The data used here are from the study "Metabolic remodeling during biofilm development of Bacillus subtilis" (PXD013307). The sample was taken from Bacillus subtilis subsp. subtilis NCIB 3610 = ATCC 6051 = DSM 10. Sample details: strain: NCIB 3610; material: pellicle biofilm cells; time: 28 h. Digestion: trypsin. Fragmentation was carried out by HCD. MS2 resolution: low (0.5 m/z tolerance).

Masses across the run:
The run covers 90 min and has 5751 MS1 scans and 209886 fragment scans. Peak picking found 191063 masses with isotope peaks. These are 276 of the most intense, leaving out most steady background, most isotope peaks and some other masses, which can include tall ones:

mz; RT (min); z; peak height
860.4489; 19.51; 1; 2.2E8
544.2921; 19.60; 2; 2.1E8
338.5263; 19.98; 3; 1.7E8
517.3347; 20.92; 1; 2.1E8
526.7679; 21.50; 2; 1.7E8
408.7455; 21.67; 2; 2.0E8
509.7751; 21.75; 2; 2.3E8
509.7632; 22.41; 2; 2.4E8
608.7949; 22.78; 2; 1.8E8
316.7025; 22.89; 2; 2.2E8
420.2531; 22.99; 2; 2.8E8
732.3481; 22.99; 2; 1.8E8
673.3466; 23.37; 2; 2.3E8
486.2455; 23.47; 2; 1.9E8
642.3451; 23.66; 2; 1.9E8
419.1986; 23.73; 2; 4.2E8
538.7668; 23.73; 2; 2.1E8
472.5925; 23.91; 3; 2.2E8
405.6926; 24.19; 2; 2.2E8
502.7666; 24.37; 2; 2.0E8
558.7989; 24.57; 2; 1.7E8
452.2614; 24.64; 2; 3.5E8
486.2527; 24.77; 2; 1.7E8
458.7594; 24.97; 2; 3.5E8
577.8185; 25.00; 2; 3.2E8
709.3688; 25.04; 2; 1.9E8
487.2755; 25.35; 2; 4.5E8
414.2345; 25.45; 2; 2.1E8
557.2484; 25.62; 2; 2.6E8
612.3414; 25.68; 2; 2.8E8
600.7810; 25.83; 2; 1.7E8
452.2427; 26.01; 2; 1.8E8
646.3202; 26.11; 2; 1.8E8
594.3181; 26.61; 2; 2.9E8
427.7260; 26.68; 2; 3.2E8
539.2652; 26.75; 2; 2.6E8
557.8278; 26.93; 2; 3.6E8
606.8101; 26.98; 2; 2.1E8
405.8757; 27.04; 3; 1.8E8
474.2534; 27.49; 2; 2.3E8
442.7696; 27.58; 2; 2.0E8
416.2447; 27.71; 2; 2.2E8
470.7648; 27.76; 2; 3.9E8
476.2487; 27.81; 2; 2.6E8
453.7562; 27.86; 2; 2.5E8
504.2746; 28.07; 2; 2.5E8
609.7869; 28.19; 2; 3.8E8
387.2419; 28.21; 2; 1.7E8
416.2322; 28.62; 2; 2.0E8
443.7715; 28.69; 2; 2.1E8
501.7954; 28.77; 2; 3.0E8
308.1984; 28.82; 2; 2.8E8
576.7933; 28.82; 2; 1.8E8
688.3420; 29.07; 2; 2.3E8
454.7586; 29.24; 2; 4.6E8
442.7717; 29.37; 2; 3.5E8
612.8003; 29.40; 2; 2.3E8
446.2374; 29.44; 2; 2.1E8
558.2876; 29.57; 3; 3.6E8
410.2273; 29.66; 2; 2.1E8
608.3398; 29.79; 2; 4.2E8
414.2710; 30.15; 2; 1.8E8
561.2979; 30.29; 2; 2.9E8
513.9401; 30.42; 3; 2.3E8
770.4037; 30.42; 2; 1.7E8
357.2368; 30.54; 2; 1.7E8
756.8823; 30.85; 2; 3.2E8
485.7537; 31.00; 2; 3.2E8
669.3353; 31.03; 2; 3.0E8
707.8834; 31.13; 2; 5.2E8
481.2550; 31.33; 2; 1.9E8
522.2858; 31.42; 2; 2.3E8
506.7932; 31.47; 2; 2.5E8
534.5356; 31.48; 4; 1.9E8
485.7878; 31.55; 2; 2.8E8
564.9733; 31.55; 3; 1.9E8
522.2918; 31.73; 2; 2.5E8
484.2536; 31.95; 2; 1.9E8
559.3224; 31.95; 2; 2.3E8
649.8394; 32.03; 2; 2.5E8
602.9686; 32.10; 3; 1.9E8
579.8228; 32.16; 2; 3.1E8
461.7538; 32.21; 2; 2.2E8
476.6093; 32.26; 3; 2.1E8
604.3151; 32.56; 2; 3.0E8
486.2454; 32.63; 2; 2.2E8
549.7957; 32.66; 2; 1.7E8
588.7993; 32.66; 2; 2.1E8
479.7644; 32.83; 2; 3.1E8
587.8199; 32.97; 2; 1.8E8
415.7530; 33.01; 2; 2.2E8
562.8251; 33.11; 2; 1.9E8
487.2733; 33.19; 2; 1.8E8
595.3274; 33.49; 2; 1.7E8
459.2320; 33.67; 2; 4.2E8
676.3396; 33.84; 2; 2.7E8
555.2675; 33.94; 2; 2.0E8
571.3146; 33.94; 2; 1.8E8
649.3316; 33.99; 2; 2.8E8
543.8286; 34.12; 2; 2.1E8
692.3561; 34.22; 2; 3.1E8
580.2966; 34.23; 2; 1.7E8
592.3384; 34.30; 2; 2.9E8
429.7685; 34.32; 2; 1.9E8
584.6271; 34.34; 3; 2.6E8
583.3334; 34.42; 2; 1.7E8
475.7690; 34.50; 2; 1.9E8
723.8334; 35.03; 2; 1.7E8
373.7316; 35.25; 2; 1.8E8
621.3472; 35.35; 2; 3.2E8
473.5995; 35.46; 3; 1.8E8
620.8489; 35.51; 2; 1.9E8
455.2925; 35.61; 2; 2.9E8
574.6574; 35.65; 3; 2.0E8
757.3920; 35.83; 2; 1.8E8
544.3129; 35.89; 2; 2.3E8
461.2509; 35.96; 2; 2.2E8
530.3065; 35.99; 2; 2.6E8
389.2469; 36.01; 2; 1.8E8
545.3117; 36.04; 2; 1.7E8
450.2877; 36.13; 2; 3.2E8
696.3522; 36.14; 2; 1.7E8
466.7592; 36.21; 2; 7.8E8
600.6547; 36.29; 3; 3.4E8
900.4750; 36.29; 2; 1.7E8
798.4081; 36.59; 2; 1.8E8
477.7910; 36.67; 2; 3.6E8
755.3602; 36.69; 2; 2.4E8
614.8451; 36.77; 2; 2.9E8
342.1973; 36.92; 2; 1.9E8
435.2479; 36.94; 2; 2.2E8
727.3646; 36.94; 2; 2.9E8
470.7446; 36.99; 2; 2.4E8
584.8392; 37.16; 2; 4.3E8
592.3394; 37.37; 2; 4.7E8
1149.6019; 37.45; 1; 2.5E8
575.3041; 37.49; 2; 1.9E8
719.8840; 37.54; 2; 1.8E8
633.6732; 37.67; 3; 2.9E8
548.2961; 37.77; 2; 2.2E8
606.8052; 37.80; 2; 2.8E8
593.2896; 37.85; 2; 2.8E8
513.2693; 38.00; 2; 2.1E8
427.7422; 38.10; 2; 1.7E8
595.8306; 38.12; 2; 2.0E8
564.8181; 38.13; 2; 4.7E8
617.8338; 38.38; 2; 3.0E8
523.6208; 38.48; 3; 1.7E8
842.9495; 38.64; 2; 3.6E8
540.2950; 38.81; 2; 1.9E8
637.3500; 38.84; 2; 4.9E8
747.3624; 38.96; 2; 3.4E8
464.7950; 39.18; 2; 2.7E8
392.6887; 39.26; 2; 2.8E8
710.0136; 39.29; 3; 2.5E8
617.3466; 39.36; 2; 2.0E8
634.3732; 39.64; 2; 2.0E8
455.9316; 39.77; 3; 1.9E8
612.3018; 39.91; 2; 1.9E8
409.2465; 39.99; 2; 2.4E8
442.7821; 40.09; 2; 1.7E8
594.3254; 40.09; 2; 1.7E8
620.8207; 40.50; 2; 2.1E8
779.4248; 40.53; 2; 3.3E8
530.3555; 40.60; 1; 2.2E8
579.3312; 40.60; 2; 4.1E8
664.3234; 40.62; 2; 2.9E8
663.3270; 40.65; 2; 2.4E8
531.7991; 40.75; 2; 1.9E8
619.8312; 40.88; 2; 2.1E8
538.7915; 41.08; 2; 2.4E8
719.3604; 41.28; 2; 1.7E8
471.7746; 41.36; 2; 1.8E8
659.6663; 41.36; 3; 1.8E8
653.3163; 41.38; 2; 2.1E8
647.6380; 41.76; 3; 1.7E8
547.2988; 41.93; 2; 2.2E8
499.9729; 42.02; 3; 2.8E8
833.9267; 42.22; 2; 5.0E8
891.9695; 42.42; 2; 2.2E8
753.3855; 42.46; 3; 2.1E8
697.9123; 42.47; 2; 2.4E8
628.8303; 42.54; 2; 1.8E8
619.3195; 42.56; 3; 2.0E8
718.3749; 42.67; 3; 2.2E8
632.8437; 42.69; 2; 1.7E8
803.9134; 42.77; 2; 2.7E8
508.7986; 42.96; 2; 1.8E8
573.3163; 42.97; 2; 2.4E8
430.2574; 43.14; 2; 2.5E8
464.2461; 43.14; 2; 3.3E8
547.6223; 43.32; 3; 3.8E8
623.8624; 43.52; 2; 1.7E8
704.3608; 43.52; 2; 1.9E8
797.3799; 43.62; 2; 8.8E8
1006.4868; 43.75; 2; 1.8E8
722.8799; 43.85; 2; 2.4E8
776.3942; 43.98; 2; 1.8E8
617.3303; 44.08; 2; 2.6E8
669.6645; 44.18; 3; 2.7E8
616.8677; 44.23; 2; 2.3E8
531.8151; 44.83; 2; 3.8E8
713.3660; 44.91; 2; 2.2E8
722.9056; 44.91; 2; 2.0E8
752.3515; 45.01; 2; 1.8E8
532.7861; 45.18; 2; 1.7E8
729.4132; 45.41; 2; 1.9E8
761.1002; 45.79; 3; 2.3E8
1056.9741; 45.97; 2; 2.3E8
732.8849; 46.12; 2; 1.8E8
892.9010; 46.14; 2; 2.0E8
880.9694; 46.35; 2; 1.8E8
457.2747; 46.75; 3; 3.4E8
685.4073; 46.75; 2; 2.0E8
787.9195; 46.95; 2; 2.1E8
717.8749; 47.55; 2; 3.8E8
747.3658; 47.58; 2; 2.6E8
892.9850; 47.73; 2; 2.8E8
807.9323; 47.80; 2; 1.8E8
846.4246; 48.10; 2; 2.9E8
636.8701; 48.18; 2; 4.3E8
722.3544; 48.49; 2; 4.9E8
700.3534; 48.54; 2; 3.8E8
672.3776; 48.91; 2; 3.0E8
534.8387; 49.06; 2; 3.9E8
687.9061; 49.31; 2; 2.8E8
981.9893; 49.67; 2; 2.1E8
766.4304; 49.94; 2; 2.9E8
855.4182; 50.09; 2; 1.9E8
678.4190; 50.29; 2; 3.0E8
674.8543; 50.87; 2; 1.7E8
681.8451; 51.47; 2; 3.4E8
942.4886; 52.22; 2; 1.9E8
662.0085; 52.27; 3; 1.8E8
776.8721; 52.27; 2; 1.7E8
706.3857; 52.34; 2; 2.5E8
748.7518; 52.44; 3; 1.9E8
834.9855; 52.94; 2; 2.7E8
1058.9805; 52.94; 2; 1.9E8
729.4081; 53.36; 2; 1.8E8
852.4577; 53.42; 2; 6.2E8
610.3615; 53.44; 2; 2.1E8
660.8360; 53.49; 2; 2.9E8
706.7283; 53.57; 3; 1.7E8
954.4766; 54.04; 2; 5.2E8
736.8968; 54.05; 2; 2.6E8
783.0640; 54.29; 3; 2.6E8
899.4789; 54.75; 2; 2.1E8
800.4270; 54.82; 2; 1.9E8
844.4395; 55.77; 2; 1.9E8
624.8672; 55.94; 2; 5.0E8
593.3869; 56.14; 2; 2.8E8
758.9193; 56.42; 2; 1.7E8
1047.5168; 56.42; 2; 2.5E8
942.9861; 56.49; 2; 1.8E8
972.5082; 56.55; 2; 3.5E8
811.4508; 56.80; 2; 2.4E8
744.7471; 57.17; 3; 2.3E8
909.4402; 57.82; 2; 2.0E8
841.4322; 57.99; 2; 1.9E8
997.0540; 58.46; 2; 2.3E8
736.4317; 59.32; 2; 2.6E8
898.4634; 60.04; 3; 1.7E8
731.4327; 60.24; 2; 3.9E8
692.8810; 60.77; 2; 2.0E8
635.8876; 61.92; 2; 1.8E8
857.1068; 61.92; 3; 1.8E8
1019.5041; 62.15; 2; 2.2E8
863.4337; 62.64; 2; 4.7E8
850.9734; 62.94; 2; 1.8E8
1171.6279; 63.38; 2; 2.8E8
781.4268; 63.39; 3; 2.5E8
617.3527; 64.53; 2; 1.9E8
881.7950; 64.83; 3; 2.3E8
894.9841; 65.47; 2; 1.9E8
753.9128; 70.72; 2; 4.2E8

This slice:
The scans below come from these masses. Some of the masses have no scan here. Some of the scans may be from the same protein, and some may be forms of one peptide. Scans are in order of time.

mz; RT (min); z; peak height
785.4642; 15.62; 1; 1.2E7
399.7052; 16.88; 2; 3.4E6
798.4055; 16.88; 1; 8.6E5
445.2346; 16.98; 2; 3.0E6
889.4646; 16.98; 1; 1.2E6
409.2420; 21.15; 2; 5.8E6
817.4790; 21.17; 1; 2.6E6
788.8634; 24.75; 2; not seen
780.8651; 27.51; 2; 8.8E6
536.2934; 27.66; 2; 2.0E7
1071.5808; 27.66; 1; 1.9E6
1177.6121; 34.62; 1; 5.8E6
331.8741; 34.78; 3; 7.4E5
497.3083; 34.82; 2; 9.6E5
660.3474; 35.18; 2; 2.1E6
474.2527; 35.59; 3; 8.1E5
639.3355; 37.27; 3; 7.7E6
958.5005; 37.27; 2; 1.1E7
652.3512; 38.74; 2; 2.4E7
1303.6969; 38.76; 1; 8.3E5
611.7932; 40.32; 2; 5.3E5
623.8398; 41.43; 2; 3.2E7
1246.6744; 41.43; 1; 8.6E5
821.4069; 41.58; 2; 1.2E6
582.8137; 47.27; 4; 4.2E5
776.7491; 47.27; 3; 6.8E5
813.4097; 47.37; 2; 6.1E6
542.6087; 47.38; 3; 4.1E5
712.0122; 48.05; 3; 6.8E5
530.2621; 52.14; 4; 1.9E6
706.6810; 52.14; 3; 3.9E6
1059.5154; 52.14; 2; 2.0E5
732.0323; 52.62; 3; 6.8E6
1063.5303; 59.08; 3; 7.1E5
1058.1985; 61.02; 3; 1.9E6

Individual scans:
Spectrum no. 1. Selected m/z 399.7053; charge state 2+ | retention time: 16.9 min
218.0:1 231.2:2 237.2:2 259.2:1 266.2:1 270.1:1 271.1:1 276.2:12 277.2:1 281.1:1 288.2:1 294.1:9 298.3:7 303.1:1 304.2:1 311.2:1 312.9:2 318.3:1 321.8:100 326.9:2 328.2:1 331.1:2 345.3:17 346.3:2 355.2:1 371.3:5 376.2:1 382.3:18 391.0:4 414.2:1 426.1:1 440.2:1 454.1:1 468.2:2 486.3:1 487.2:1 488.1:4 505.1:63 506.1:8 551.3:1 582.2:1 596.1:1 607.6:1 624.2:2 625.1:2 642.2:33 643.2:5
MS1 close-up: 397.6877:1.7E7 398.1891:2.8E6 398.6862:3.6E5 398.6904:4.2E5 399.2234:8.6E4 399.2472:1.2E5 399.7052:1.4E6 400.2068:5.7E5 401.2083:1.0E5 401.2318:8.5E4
Marked peaks: y5(2+) = 321.8 | y4 = 505.1 | y5 = 642.2 | y3 = 345.3 | b3-H2O = 276.2 | b3 = 294.1 | y4 13C = 506.1 | y5 13C = 643.2 | y6(2+) = 371.3 | y4-NH3 = 488.1 | y5-NH3 = 625.1
Ranked matches:
1) GVHC[+57.0215]GLR (confident)
From: Arginine biosynthesis bifunctional protein ArgJ (argJ, P36843)

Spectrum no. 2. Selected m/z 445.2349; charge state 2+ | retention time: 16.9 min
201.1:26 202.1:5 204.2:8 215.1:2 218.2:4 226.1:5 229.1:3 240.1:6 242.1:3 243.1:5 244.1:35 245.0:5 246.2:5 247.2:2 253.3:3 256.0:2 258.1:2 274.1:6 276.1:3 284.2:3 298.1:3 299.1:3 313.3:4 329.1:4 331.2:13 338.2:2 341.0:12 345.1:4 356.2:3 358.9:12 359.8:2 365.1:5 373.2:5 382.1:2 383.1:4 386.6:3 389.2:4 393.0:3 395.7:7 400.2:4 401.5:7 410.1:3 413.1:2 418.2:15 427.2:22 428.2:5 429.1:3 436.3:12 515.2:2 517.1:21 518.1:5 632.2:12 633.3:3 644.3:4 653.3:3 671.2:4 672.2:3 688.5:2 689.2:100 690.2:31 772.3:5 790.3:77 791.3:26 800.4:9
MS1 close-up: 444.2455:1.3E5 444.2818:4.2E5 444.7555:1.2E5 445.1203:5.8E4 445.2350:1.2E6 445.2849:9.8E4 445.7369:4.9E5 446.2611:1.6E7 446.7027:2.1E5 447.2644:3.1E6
Marked peaks: y7 = 689.2 | y8 = 790.3 | y2 = 244.1 | y7 13C = 690.2 | b2 = 201.1 | y8 13C = 791.3 | y5 = 517.1 | y4 = 418.2 | y3 = 331.2 | precursor-H2O(2+) = 436.3 | y6 = 632.2 | b3-H2O = 240.1 | y2-H2O = 226.1 | b4 = 373.2 | y5 13C = 518.1 | y4-H2O = 400.2 | y6 13C = 633.3 | b3 = 258.1
Ranked matches:
1) VTGDVSSPK (confident)
From: Arginine biosynthesis bifunctional protein ArgJ (argJ, P36843)

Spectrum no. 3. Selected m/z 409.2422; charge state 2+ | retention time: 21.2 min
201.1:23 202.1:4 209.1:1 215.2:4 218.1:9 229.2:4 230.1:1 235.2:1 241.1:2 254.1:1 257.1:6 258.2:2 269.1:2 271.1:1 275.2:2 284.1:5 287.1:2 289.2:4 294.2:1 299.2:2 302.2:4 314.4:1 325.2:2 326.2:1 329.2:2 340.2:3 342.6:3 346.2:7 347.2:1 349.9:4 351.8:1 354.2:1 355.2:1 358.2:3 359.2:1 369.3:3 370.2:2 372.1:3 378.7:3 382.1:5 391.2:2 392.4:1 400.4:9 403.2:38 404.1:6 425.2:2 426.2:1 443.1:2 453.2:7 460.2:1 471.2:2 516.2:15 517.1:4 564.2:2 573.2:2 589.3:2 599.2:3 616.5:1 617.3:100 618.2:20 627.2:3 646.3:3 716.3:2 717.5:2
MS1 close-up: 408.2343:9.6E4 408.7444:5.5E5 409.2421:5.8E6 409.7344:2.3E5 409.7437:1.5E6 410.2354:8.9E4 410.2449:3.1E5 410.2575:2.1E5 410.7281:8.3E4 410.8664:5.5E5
Marked peaks: y7 = 617.3 | y5 = 403.2 | b2 = 201.1 | y7 13C = 618.2 | y6 = 516.2 | y2 = 218.1 | precursor-H2O(2+) = 400.4 | y4 = 346.2 | y5 13C = 404.1 | b3-H2O = 284.1 | b3 = 302.2 | y3 = 289.2 | y6 13C = 517.1 | y7-H2O = 599.2 | y8 = 716.3
Ranked matches:
1) TVTIGGAAK (confident)
From: Arginine biosynthesis bifunctional protein ArgJ (argJ, P36843)

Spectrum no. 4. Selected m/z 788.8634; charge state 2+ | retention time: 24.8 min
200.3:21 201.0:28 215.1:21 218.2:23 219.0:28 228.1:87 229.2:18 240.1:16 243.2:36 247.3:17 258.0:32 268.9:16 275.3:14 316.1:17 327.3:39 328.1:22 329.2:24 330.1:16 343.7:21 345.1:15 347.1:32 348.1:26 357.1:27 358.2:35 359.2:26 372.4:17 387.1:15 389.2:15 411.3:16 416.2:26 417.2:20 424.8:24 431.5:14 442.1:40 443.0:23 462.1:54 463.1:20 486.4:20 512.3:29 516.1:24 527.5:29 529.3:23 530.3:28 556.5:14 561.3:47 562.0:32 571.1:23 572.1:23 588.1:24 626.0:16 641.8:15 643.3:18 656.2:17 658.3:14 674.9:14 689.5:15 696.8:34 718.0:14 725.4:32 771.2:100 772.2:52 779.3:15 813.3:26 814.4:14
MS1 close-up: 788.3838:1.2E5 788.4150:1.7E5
Marked peaks: a2 = 219.0 | y7 = 813.3 | y4 or b5-H2O = 516.1 | b2 = 247.3 | y7 13C = 814.4
Ranked matches:
1) M[+15.9949]VTADTEPVTPEDR (fairly confident)
From: Putative phosphinothricin acetyltransferase YwnH (ywnH, P71043)

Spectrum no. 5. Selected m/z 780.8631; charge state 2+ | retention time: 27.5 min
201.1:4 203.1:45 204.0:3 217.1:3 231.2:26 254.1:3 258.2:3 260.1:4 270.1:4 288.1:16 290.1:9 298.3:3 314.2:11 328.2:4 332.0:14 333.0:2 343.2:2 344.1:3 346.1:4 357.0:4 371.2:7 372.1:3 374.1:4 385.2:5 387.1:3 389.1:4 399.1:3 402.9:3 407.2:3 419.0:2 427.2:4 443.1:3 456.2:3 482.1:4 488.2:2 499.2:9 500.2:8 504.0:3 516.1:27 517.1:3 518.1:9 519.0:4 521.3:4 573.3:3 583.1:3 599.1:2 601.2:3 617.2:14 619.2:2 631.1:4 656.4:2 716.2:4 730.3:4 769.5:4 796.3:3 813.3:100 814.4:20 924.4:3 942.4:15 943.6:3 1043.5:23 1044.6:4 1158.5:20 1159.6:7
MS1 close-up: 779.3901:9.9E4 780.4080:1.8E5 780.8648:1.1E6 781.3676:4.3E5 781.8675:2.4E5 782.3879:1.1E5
Marked peaks: y7 = 813.3 | a2 = 203.1 | y4 = 516.1 | b2 = 231.2 | y9 = 1043.5 | y10 = 1158.5 | y7 13C = 814.4 | y8 = 942.4 | b3 = 332.0 | y5 = 617.2 | b3-H2O = 314.2 | y2 = 290.1 | b5 = 518.1 | y4-NH3 = 499.2 | y10 13C = 1159.6 | b4-H2O = 385.2 | y6 = 716.2 | y9 13C = 1044.6 | b7-H2O = 730.3 | b5 13C = 519.0 | y4 13C = 517.1 | y7(2+) = 407.2 | y8-H2O = 924.4 | y8 13C = 943.6 | y7-NH3 = 796.3 | b6-H2O = 601.2 | b6 = 619.2 | y3 = 419.0
Ranked matches:
1) MVTADTEPVTPEDR (confident)
From: Putative phosphinothricin acetyltransferase YwnH (ywnH, P71043)

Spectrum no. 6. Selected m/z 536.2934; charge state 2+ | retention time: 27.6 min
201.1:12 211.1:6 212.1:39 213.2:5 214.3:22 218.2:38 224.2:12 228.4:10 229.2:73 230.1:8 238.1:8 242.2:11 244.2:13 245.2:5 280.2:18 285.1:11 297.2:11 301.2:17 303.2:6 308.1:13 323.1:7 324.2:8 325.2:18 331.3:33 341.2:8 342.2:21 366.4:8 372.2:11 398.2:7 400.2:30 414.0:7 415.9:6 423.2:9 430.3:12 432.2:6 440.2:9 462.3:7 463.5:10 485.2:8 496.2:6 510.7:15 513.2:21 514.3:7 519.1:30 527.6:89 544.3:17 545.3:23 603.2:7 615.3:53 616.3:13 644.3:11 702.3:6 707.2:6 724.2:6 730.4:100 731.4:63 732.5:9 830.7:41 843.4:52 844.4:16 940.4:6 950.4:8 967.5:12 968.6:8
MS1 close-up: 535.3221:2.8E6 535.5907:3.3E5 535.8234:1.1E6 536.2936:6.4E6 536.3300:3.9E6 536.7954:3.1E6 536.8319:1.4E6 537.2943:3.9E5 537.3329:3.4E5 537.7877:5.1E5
Marked peaks: y7 = 730.4 | precursor-H2O(2+) = 527.6 | b2 = 229.2 | y6 = 615.3 | y8 = 843.4 | b2-NH3 = 212.1 | y2 = 218.2 | y3 = 331.3 | b3 = 342.2 | b3-NH3 = 325.2 | y5 = 544.3 | y8 13C = 844.4 | y6(2+) = 308.1 | y6 13C = 616.3 | y4 = 430.3 | a2 or y2-NH3 = 201.1 | b4-NH3 = 440.2 | b3-H2O = 324.2 | b7-NH3 = 724.2 | y9-NH3 = 940.4 | b2-H2O = 211.1
Ranked matches:
1) NNLDANVIAK (confident)
From: Arginine biosynthesis bifunctional protein ArgJ (argJ, P36843)

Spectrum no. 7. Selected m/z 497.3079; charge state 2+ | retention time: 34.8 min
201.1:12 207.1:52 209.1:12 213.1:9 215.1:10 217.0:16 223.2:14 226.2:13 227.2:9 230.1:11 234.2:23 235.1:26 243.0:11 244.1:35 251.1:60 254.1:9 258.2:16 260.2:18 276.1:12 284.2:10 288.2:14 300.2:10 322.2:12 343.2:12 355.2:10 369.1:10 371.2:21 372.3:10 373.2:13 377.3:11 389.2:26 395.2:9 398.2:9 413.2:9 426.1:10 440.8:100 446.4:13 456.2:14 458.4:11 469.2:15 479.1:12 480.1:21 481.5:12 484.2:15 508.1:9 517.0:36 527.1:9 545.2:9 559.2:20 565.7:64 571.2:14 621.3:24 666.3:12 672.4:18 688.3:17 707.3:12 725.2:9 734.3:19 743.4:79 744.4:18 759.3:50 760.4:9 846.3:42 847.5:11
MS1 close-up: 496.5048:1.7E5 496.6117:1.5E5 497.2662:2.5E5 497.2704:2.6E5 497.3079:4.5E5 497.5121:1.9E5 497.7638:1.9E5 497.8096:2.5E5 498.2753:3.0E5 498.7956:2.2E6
Marked peaks: y8(2+) = 440.8 | y7 = 743.4 | b2 = 251.1 | b6 = 621.3 | b7 = 734.3 | y6 = 672.4 | y2 = 260.2 | y7 13C = 744.4 | y4-H2O = 484.2 | a2 = 223.2 | y3 = 373.2 | b3 = 322.2 | y3-H2O = 355.2
Ranked matches:
1) IHAGIELLK (confident)
From: Arginine biosynthesis bifunctional protein ArgJ (argJ, P36843)

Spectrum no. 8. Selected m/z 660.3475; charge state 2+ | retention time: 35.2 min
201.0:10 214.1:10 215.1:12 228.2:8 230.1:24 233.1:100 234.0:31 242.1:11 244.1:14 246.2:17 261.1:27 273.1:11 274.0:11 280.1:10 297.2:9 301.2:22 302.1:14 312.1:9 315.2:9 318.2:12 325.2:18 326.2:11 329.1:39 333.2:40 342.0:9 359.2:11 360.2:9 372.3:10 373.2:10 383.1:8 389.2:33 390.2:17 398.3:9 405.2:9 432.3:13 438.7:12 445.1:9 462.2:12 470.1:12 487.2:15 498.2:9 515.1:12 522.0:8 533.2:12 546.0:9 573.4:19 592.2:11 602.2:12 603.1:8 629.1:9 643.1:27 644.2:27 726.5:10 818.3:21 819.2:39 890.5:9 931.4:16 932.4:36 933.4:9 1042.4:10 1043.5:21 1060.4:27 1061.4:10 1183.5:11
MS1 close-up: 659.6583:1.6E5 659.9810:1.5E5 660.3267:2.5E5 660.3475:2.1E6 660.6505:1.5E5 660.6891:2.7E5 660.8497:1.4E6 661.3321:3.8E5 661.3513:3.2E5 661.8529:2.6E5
Marked peaks: a2 = 233.1 | b3 = 389.2 | b2 = 261.1 | y7 = 818.3 | y2 = 246.2 | y8 = 931.4 | y4 = 487.2 | y5 = 602.2 | y3 = 359.2 | y2-H2O = 228.2
Ranked matches:
1) M[+15.9949]IQLSEDQIVK (confident)
From: Arginine biosynthesis bifunctional protein ArgJ (argJ, P36843)

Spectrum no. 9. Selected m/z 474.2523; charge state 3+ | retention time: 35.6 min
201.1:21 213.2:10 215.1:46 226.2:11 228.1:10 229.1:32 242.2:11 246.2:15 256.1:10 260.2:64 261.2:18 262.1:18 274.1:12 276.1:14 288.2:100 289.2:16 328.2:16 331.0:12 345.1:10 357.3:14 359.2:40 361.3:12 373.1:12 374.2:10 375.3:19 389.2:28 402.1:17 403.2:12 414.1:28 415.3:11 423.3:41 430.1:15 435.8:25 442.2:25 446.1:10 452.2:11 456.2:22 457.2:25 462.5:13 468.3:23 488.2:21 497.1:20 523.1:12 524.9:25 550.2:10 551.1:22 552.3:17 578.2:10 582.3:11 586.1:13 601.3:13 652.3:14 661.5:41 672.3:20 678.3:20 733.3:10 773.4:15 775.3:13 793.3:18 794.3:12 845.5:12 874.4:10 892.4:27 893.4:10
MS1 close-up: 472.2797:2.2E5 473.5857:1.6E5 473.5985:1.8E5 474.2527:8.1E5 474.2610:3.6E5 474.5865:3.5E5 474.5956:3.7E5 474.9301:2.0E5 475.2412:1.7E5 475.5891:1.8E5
Marked peaks: y8(3+) = 288.2 | y13(2+) = 661.5 | y10(2+) = 524.9 | b2 = 201.1 | y6 = 678.3 | y3-H2O = 328.2 | b4 = 373.1 | y11(2+) = 582.3 | y5 = 550.2
Ranked matches:
1) VTGDVSSPKGFQAK (fairly confident)
From: Arginine biosynthesis bifunctional protein ArgJ (argJ, P36843)

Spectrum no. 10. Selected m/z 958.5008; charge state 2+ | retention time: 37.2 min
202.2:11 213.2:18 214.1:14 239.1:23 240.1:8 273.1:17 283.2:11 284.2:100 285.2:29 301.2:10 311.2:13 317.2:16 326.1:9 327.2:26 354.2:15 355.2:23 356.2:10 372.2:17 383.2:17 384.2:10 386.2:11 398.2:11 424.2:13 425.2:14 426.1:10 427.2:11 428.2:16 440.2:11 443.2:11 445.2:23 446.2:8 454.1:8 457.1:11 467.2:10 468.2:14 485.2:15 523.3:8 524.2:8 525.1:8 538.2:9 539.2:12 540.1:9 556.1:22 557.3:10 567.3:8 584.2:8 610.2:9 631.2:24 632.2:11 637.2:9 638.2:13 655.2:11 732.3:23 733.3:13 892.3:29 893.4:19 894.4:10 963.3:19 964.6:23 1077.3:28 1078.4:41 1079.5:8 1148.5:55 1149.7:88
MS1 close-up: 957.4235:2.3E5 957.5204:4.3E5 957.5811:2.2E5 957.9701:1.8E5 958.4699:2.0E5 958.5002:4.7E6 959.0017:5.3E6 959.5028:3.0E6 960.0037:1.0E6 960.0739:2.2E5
Marked peaks: b3 = 284.2 | y11 = 1148.5 | y8 = 892.3 | y10 = 1077.3 | y6 = 631.2 | y4 = 445.2 | a4 = 355.2 | y7 = 732.3 | y9 = 963.3 | y8 13C = 893.4 | b4 = 383.2 | y3 = 317.2 | y4-NH3 = 428.2 | y7 13C = 733.3 | b7-NH3 = 638.2 | y10(2+) = 539.2 | y6 13C = 632.2 | y4-H2O = 427.2 | b7 = 655.2 | b7-H2O = 637.2 | y4 13C = 446.2 | b6 = 584.2 | b6-NH3 = 567.3
Ranked matches:
1) AVIVNSAIANAC[+57.0215]TGEQGLK (confident)
From: Arginine biosynthesis bifunctional protein ArgJ (argJ, P36843)

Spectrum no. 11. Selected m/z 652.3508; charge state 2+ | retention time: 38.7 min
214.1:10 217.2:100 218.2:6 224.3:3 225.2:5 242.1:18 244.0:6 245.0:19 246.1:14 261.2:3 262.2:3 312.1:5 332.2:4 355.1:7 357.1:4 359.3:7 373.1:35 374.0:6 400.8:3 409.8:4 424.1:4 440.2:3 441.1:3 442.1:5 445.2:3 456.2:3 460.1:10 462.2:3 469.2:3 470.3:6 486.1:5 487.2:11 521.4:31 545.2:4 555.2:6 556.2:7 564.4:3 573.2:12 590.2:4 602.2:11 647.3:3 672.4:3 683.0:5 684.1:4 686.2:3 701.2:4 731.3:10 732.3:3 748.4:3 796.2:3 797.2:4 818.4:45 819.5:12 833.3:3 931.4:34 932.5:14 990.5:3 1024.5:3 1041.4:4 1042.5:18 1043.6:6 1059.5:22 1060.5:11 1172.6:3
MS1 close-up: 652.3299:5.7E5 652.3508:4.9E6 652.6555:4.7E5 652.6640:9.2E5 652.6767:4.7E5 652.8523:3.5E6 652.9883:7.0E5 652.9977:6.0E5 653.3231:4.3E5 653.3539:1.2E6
Compared with scan 8, this peptide measures about 15.99 Da lighter. Shared peaks include scan 8's y2, y4, y5, y7 and y8. Moved by the same mass: scan 8's b2 to 245.0, b3 to 373.1.
Marked peaks: a2 = 217.2 | y7 = 818.4 | b3 = 373.1 | y8 = 931.4 | y9-H2O(2+) = 521.4 | y9 = 1059.5 | b2 = 245.0 | y9-NH3 = 1042.5 | y2 = 246.1 | y8 13C = 932.5 | b5 = 573.2 | y7 13C = 819.5 | y4 = 487.2 | y5 = 602.2 | y9 13C = 1060.5 | y6 = 731.3 | b5-NH3 = 556.2 | b3-H2O = 355.1 | y9-NH3 13C = 1043.6 | b5-H2O = 555.2 | y4-NH3 = 470.3 | b3 13C = 374.0 | b4 = 486.1 | a5 = 545.2 | y10 = 1172.6 | y6 13C = 732.3 | b4-NH3 = 469.2
Ranked matches:
1) MIQLSEDQIVK (confident)
From: Arginine biosynthesis bifunctional protein ArgJ (argJ, P36843)

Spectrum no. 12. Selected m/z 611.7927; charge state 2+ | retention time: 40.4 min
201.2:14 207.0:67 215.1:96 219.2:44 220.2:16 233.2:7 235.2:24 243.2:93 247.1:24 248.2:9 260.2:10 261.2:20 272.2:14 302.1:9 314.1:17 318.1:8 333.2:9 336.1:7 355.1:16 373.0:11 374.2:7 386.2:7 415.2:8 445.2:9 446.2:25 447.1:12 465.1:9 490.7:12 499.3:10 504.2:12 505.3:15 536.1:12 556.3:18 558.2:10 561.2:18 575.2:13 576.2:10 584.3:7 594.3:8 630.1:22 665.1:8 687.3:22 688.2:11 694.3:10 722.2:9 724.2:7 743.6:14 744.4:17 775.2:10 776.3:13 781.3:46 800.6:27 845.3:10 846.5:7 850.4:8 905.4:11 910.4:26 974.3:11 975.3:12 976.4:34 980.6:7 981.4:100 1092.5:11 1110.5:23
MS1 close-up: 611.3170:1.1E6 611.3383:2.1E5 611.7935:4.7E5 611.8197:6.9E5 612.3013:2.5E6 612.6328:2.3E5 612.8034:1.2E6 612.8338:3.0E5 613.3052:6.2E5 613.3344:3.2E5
Marked peaks: y3-H2O = 243.2 | y7 = 687.3 | y3 = 261.2 | y10(2+) = 556.3 | b3-H2O = 355.1 | b4 = 536.1 | y7 13C = 688.2 | b3 = 373.0 | y6 = 558.2 | y5 = 445.2 | b5 = 665.1 | y8 = 850.4
Ranked matches:
1) [-17.0265]-QTC[+57.0215]YELAIGGK (confident)
From: Arginine biosynthesis bifunctional protein ArgJ (argJ, P36843)

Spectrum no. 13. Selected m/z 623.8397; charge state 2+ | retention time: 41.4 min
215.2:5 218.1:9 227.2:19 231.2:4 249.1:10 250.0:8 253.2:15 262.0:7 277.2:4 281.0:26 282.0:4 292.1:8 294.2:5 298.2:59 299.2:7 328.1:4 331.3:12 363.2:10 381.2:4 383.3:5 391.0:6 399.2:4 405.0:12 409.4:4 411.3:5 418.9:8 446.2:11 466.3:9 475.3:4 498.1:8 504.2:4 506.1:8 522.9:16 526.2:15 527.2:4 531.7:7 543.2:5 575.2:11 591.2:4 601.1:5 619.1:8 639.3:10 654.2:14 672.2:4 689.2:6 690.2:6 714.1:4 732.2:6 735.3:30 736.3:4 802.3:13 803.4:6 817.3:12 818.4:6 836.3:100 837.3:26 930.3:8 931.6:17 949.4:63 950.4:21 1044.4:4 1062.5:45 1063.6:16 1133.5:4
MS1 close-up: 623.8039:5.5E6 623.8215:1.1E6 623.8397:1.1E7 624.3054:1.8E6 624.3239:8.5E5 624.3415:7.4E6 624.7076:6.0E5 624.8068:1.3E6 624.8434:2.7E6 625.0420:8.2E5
Marked peaks: y7 = 836.3 | y8 = 949.4 | b3 = 298.2 | y9 = 1062.5 | y6 = 735.3 | y7 13C = 837.3 | y8 13C = 950.4 | y9 13C = 1063.6 | y9-H2O(2+) = 522.9 | b6-H2O = 654.2 | y3 = 331.3 | y4 = 446.2 | y5 = 575.2 | y2 = 218.1 | y8-H2O(2+) = 466.3 | y7(2+) = 418.9 | y9(2+) = 531.7 | b4 = 411.3 | a4 = 383.3 | y6 13C = 736.3 | y8(2+) = 475.3 | b6 = 672.2 | y9-H2O = 1044.4
Ranked matches:
1) ALLLTC[+57.0215]EDLAK (confident)
From: Arginine biosynthesis bifunctional protein ArgJ (argJ, P36843)

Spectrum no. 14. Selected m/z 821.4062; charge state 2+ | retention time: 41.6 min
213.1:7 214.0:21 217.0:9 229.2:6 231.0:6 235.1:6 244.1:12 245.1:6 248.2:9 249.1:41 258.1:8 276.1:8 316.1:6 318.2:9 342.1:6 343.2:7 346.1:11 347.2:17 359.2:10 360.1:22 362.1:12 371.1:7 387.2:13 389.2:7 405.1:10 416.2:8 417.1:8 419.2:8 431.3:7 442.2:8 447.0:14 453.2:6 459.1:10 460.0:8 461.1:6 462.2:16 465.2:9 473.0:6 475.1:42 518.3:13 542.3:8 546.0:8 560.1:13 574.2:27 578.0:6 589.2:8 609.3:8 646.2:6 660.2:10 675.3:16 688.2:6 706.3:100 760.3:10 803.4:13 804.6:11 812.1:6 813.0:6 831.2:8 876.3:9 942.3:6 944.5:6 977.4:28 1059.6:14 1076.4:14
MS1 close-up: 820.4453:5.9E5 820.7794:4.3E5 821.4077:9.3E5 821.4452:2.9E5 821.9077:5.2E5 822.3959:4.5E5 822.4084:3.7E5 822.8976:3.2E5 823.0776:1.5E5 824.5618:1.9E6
Marked peaks: b2 = 249.1 | y9 = 977.4 | y10 = 1076.4 | y3-H2O = 387.2 | y4 = 518.3 | b3 = 362.1 | y3 = 405.1 | y6 = 660.2 | y8 = 876.3 | y5 = 589.2 | y2-H2O = 258.1 | b4 = 419.2 | y2 = 276.1 | b2-H2O = 231.0
Ranked matches:
1) TM[+15.9949]LGFVTTDAAIEEK (confident)
From: Arginine biosynthesis bifunctional protein ArgJ (argJ, P36843)

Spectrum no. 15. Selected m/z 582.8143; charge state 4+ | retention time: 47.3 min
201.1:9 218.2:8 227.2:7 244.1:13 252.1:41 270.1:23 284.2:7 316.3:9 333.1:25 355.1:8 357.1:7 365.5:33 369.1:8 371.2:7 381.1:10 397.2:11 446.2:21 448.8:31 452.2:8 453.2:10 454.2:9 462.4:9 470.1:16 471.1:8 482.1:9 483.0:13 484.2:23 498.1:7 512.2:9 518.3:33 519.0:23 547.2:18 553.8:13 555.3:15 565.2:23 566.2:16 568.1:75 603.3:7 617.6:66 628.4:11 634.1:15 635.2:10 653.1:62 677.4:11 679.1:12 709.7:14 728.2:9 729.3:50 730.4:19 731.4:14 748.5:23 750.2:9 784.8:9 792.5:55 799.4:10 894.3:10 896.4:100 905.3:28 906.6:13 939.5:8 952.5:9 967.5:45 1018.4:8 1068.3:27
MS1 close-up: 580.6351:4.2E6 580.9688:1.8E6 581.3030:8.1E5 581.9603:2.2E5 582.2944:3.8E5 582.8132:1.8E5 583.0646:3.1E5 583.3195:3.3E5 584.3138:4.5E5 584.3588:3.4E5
Marked peaks: b10(2+) = 568.1 | b11(2+) = 617.6 | b12(2+) = 653.1 | b9(2+) = 518.3 | y3 = 333.1 | y4 = 446.2 | y5 = 547.2 | y2-H2O = 244.1 | b9-NH3 = 1018.4 | y17(2+) = 939.5
Ranked matches:
1) LAEHRDLEAVVAIYNSTIASR (confident)
From: Putative phosphinothricin acetyltransferase YwnH (ywnH, P71043)

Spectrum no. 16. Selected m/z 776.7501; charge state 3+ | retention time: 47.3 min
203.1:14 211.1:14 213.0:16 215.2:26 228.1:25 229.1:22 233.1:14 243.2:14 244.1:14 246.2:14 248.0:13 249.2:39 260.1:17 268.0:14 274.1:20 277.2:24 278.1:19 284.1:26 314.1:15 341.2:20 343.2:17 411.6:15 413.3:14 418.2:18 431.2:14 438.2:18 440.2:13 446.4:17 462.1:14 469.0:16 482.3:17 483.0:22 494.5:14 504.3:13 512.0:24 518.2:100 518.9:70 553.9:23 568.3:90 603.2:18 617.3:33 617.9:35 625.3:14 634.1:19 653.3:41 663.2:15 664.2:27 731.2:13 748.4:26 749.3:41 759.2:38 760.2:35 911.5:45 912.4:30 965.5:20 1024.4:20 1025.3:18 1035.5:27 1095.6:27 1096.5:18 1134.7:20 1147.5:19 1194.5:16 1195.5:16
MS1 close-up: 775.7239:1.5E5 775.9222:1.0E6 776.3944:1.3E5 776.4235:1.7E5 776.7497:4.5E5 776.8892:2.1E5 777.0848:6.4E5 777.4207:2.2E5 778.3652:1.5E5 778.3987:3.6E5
Same neutral mass as scan 15, in a different charge state and at about the same time. Shared peaks include scan 15's b9(2+), b11(2+) and b12(2+).
Marked peaks: b9(2+) = 518.2 | y8 = 911.5 | b12(2+) = 653.3 | b11(2+) = 617.3 | y8 13C = 912.4 | b9 = 1035.5 | y10 = 1095.6 | y7 = 748.4 | b8(2+) = 483.0 | b7(2+) = 418.2 | y10 13C = 1096.5 | b3 = 314.1
Ranked matches:
1) LAEHRDLEAVVAIYNSTIASR (confident)
From: Putative phosphinothricin acetyltransferase YwnH (ywnH, P71043)

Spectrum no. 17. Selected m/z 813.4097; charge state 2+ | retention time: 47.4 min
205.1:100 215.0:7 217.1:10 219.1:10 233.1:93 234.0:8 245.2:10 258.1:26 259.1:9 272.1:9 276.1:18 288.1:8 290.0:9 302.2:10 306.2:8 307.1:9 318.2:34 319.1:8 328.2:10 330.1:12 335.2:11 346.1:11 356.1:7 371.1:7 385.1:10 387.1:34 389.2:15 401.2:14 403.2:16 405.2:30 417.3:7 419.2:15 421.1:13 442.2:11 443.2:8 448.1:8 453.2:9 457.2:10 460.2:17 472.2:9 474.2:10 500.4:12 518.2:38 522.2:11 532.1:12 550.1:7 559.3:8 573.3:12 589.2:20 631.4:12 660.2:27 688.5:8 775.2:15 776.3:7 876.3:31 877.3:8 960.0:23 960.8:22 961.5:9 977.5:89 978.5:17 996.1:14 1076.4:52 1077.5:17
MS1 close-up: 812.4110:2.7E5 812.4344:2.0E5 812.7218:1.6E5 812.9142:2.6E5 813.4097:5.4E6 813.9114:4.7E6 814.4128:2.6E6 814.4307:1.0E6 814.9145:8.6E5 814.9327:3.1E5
Compared with scan 14, this peptide measures about 15.99 Da lighter. Shared peaks include that scan's y2, y3, y4, y5, y6, y8, y9 and y10. Shifted by that mass: scan 14's b2 to 233.1, b3 to 346.1, b4 to 403.2.
Marked peaks: a2 = 205.1 | b2 = 233.1 | y9 = 977.5 | y10 = 1076.4 | y4 = 518.2 | a3 = 318.2 | y3-H2O = 387.1 | y8 = 876.3 | y3 = 405.2 | y6 = 660.2 | y2-H2O = 258.1 | y5 = 589.2 | y2 = 276.1 | y10 13C = 1077.5 | y9 13C = 978.5 | b4 = 403.2 | y7 = 775.2 | b5-H2O = 532.1 | b3 = 346.1 | a5 = 522.2 | b4-H2O = 385.1 | y13-H2O(2+) = 688.5 | y8 13C = 877.3 | y7 13C = 776.3 | b2-H2O = 215.0 | b5 = 550.1
Ranked matches:
1) TMLGFVTTDAAIEEK (confident)
From: Arginine biosynthesis bifunctional protein ArgJ (argJ, P36843)

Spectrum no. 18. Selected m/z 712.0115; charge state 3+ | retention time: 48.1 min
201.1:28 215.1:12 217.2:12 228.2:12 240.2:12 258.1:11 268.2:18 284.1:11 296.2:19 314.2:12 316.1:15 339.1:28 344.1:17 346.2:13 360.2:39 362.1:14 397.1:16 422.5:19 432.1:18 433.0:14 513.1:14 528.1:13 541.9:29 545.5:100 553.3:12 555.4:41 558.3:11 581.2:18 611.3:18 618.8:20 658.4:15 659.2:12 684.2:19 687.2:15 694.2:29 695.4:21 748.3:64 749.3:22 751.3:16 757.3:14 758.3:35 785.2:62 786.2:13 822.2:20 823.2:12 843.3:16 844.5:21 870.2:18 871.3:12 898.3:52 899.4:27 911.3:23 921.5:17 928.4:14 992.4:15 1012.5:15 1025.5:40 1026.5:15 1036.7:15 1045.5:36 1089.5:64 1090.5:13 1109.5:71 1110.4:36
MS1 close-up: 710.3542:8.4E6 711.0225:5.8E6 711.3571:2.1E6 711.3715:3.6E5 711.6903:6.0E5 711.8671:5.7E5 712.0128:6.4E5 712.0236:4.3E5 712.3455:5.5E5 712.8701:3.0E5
Marked peaks: y10(2+) = 545.5 | y10 = 1089.5 | b7 = 785.2 | b8 = 898.3 | y3 = 360.2 | b9 = 1045.5 | b8 13C = 899.4 | y11(2+) = 618.8 | y7 = 822.2 | y6 = 751.3 | y9 = 992.4 | b14(2+) or a7 = 757.3 | y10 13C = 1090.5 | b7 13C = 786.2 | a3 = 314.2 | y7 13C = 823.2
Ranked matches:
1) HGFAEWGLFPGIAEM[+15.9949]DGKR (confident)
From: Putative phosphinothricin acetyltransferase YwnH (ywnH, P71043)

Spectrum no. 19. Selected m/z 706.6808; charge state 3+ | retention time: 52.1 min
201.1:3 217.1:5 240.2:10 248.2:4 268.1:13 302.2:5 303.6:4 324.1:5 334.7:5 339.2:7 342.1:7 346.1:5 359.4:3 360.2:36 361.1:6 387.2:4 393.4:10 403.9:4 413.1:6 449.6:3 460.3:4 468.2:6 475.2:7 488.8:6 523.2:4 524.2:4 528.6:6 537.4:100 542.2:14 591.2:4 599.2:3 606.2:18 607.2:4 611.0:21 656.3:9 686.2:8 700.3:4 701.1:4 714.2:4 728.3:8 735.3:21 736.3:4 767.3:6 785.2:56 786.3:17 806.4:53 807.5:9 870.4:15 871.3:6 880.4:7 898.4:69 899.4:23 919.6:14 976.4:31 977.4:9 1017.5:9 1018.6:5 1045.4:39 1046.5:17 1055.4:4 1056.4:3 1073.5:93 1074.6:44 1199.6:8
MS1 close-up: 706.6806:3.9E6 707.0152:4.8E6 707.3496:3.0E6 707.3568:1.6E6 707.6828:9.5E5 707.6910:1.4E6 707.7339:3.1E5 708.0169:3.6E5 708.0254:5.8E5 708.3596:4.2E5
Compared with scan 18, this peptide measures about 15.99 Da lighter. The peaks in common include scan 18's b7, b8, b9 and y3. Moved by the same mass, divided by the ion's charge: scan 18's y6 to 735.3, y7 to 806.4, y9 to 976.4, y10 to 1073.5, y10(2+) to 537.4.
Marked peaks: y10(2+) = 537.4 | y10 = 1073.5 | b8 = 898.4 | b7 = 785.2 | y7 = 806.4 | y10 13C = 1074.6 | b9 = 1045.4 | y3 = 360.2 | y9 = 976.4 | b8 13C = 899.4 | y6 = 735.3 | y11(2+) = 611.0 | y5 = 606.2 | b7 13C = 786.3 | b9 13C = 1046.5 | a8 = 870.4 | b5 = 542.2 | y8 = 919.6 | b7(2+) = 393.4 | y9 13C = 977.4 | a9 = 1017.5 | y7 13C = 807.5 | b6 = 728.3 | b11 = 1199.6 | b3 = 342.1 | y4 = 475.2 | b7-H2O = 767.3 | y9(2+) = 488.8 | y3 13C = 361.1 | b4 = 413.1 | b3-H2O = 324.1 | y8(2+) = 460.3 | y6 13C = 736.3 | b5-H2O = 524.2 | y5 13C = 607.2 | b11-H2O(2+) = 591.2 | y5(2+) = 303.6 | b9(2+) = 523.2
Ranked matches:
1) HGFAEWGLFPGIAEMDGKR (confident)
From: Putative phosphinothricin acetyltransferase YwnH (ywnH, P71043)

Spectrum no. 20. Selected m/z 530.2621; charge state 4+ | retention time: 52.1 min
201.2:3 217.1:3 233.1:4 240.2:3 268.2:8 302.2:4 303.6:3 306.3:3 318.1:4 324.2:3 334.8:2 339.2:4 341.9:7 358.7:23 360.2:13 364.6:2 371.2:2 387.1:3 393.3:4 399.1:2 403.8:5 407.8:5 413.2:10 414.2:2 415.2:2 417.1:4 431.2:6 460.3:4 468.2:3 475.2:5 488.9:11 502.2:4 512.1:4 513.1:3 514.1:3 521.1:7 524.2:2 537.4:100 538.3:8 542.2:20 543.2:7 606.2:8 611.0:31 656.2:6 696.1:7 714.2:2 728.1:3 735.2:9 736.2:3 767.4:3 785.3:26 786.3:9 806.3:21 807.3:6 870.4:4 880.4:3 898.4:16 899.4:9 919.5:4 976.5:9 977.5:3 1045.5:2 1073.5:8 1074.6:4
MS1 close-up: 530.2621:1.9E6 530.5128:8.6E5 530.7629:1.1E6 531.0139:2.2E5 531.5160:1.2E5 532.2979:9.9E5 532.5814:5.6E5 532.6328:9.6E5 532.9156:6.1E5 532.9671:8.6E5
The same neutral mass as scan 19, in a different charge state and at about the same time. Recurring here: that scan's y6, y7, y8, y9, y9(2+), y10, y10(2+) and y11(2+).
Marked peaks: y10(2+) = 537.4 | y11(2+) = 611.0 | b7 = 785.3 | y10(3+) = 358.7 | y7 = 806.3 | b5 = 542.2 | b8 = 898.4 | y3 = 360.2 | y9(2+) = 488.9 | b4 = 413.2 | y9 = 976.5 | b8 13C = 899.4 | y6 = 735.2 | b7 13C = 786.3 | y10 = 1073.5 | y5 = 606.2 | b5 13C = 543.2 | y7 13C = 807.3 | y4 = 475.2 | y10 13C = 1074.6 | y8 = 919.5 | y6 13C = 736.2 | y9 13C = 977.5 | b4 13C = 414.2 | b5-H2O = 524.2 | b6(2+) = 364.6 | b9 = 1045.5
Ranked matches:
1) HGFAEWGLFPGIAEMDGKR (confident)
From: Putative phosphinothricin acetyltransferase YwnH (ywnH, P71043)

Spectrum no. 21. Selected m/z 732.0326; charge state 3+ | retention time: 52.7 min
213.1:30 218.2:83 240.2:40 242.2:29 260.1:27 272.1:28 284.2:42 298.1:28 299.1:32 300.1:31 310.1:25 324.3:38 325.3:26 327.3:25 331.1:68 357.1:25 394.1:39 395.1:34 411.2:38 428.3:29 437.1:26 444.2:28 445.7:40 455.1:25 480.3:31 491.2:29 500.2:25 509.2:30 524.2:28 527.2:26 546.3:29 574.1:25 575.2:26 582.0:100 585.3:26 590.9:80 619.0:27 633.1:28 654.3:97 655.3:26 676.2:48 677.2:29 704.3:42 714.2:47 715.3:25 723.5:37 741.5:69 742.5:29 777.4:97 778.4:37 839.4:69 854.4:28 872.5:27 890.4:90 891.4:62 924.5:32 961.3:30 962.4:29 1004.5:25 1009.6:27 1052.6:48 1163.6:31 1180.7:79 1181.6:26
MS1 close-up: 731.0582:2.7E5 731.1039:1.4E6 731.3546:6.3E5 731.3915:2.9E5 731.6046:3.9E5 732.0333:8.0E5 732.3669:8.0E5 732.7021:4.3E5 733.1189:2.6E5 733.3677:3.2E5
Marked peaks: y7 = 777.4 | y8 = 890.4 | y8 13C = 891.4 | y6 = 676.2 | y8(2+) = 445.7 | y7 13C = 778.4 | y2-H2O = 242.2 | y8-H2O = 872.5 | y2 = 260.1 | y5 = 575.2 | b3-H2O = 310.1
Ranked matches:
1) ETPAGSGDFEEAILTTDTVIK (fairly confident)
From: Arginine biosynthesis bifunctional protein ArgJ (argJ, P36843)

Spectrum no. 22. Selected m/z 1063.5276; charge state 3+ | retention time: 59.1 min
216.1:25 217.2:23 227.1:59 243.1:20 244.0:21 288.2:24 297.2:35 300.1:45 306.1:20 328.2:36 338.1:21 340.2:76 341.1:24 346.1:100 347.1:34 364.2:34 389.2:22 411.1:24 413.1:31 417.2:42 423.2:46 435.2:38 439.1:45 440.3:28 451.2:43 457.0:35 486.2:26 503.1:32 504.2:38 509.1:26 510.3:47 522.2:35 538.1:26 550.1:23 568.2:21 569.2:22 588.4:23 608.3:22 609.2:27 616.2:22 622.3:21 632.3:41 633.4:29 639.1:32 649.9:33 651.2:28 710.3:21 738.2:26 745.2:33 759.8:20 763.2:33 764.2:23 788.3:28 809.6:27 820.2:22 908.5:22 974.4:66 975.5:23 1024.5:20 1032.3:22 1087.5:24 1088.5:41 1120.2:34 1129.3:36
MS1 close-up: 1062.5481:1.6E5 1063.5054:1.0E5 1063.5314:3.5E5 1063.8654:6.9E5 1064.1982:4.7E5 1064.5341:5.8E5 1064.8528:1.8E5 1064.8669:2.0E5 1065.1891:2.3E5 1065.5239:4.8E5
Marked peaks: b3-H2O = 346.1 | y8 = 974.4 | y3 = 423.2 | b4-H2O = 417.2 | b6-H2O = 632.3 | b4 = 435.2 | b5-H2O = 504.2 | b5 = 522.2 | b3 = 364.2 | b7 = 763.2 | y6 = 788.3 | y15(2+) or y23(3+) = 809.6 | y4 = 538.1 | y9 = 1087.5 | y8 13C = 975.5 | b8 = 820.2 | y11(2+) or a6 = 622.3 | y14(2+) = 759.8
Ranked matches:
1) ESFASQLGIEPELVAVSSTGVIGEHLDM[+15.9949]EK (confident)
From: Arginine biosynthesis bifunctional protein ArgJ (argJ, P36843)

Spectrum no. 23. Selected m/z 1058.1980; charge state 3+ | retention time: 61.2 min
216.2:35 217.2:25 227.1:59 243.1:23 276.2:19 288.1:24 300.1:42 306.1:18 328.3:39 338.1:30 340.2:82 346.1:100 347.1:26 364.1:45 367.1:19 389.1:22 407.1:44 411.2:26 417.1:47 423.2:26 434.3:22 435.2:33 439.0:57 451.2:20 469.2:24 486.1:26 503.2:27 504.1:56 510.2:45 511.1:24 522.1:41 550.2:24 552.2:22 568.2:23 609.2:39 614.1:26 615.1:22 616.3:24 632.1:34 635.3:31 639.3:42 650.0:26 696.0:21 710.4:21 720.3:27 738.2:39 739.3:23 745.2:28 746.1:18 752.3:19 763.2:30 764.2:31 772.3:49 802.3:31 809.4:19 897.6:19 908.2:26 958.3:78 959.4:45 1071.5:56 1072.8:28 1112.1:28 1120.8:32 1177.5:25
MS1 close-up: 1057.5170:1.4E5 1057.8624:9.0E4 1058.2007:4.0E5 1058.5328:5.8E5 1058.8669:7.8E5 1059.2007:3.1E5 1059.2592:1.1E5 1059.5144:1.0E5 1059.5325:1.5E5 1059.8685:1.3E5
Relative to scan 22, the neutral mass is about 15.99 Da lighter. Recurring here: that scan's b3, b4 and b7. Shifted by that mass: that scan's y3 to 407.1, y6 to 772.3, y8 to 958.3, y9 to 1071.5.
Marked peaks: b3-H2O = 346.1 | y8 = 958.3 | b5-H2O = 504.1 | y9 = 1071.5 | y6 = 772.3 | b4-H2O = 417.1 | b3 = 364.1 | y8 13C = 959.4 | y3 = 407.1 | y4 or b5 = 522.1 | b4 = 435.2 | y21(2+) = 1120.8 | b8-H2O = 802.3 | y5 = 635.3 | b7 = 763.2 | b7-H2O = 745.2 | y22(2+) = 1177.5 | y3-H2O = 389.1 | y7(2+) = 451.2 | y2 = 276.2
Ranked matches:
1) ESFASQLGIEPELVAVSSTGVIGEHLDMEK (confident)
From: Arginine biosynthesis bifunctional protein ArgJ (argJ, P36843)

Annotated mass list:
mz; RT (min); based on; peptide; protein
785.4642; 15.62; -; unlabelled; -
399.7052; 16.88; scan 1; GVHC[+57.0215]GLR; argJ
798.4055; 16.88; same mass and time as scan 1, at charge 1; GVHC[+57.0215]GLR; argJ
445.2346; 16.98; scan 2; VTGDVSSPK; argJ
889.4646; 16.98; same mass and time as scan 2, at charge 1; VTGDVSSPK; argJ
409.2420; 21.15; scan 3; TVTIGGAAK; argJ
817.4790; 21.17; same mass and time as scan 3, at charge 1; TVTIGGAAK; argJ
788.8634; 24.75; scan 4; M[+15.9949]VTADTEPVTPEDR; ywnH
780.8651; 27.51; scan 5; MVTADTEPVTPEDR; ywnH
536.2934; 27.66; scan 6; NNLDANVIAK; argJ
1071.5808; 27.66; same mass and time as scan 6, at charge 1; NNLDANVIAK; argJ
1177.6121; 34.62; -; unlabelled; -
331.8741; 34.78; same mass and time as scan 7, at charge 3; IHAGIELLK; argJ
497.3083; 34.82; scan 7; IHAGIELLK; argJ
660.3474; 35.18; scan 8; M[+15.9949]IQLSEDQIVK; argJ
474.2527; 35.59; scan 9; VTGDVSSPKGFQAK; argJ
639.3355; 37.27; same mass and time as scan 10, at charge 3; AVIVNSAIANAC[+57.0215]TGEQGLK; argJ
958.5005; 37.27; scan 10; AVIVNSAIANAC[+57.0215]TGEQGLK; argJ
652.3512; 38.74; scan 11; MIQLSEDQIVK; argJ
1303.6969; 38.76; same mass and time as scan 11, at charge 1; MIQLSEDQIVK; argJ
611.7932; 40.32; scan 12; [-17.0265]-QTC[+57.0215]YELAIGGK; argJ
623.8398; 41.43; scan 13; ALLLTC[+57.0215]EDLAK; argJ
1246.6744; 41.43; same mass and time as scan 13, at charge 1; ALLLTC[+57.0215]EDLAK; argJ
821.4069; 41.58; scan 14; TM[+15.9949]LGFVTTDAAIEEK; argJ
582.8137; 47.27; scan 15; LAEHRDLEAVVAIYNSTIASR; ywnH
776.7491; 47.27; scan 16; LAEHRDLEAVVAIYNSTIASR; ywnH
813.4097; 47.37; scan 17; TMLGFVTTDAAIEEK; argJ
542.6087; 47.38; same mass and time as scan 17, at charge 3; TMLGFVTTDAAIEEK; argJ
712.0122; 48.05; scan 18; HGFAEWGLFPGIAEM[+15.9949]DGKR; ywnH
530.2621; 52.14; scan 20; HGFAEWGLFPGIAEMDGKR; ywnH
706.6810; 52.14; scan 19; HGFAEWGLFPGIAEMDGKR; ywnH
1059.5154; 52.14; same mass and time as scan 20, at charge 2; HGFAEWGLFPGIAEMDGKR; ywnH
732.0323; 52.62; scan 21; ETPAGSGDFEEAILTTDTVIK; argJ
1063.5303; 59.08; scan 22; ESFASQLGIEPELVAVSSTGVIGEHLDM[+15.9949]EK; argJ
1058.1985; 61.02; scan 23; ESFASQLGIEPELVAVSSTGVIGEHLDMEK; argJ

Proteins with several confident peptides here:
- Scans 1, 2, 3, 6, 7, 8, 9, 10, 11, 12, 13, 14, 17, 21, 22 and 23: 13 peptides of Arginine biosynthesis bifunctional protein ArgJ (argJ, P36843). These scans cover residues 1-32, 78-96, 103-182, 193-207, 262-272 and 294-303 of its 406 residues.
- Scans 4, 5, 15, 16, 18, 19 and 20: 3 peptides of Putative phosphinothricin acetyltransferase YwnH (ywnH, P71043). These scans cover residues 5-39 and 134-152 of its 163 residues.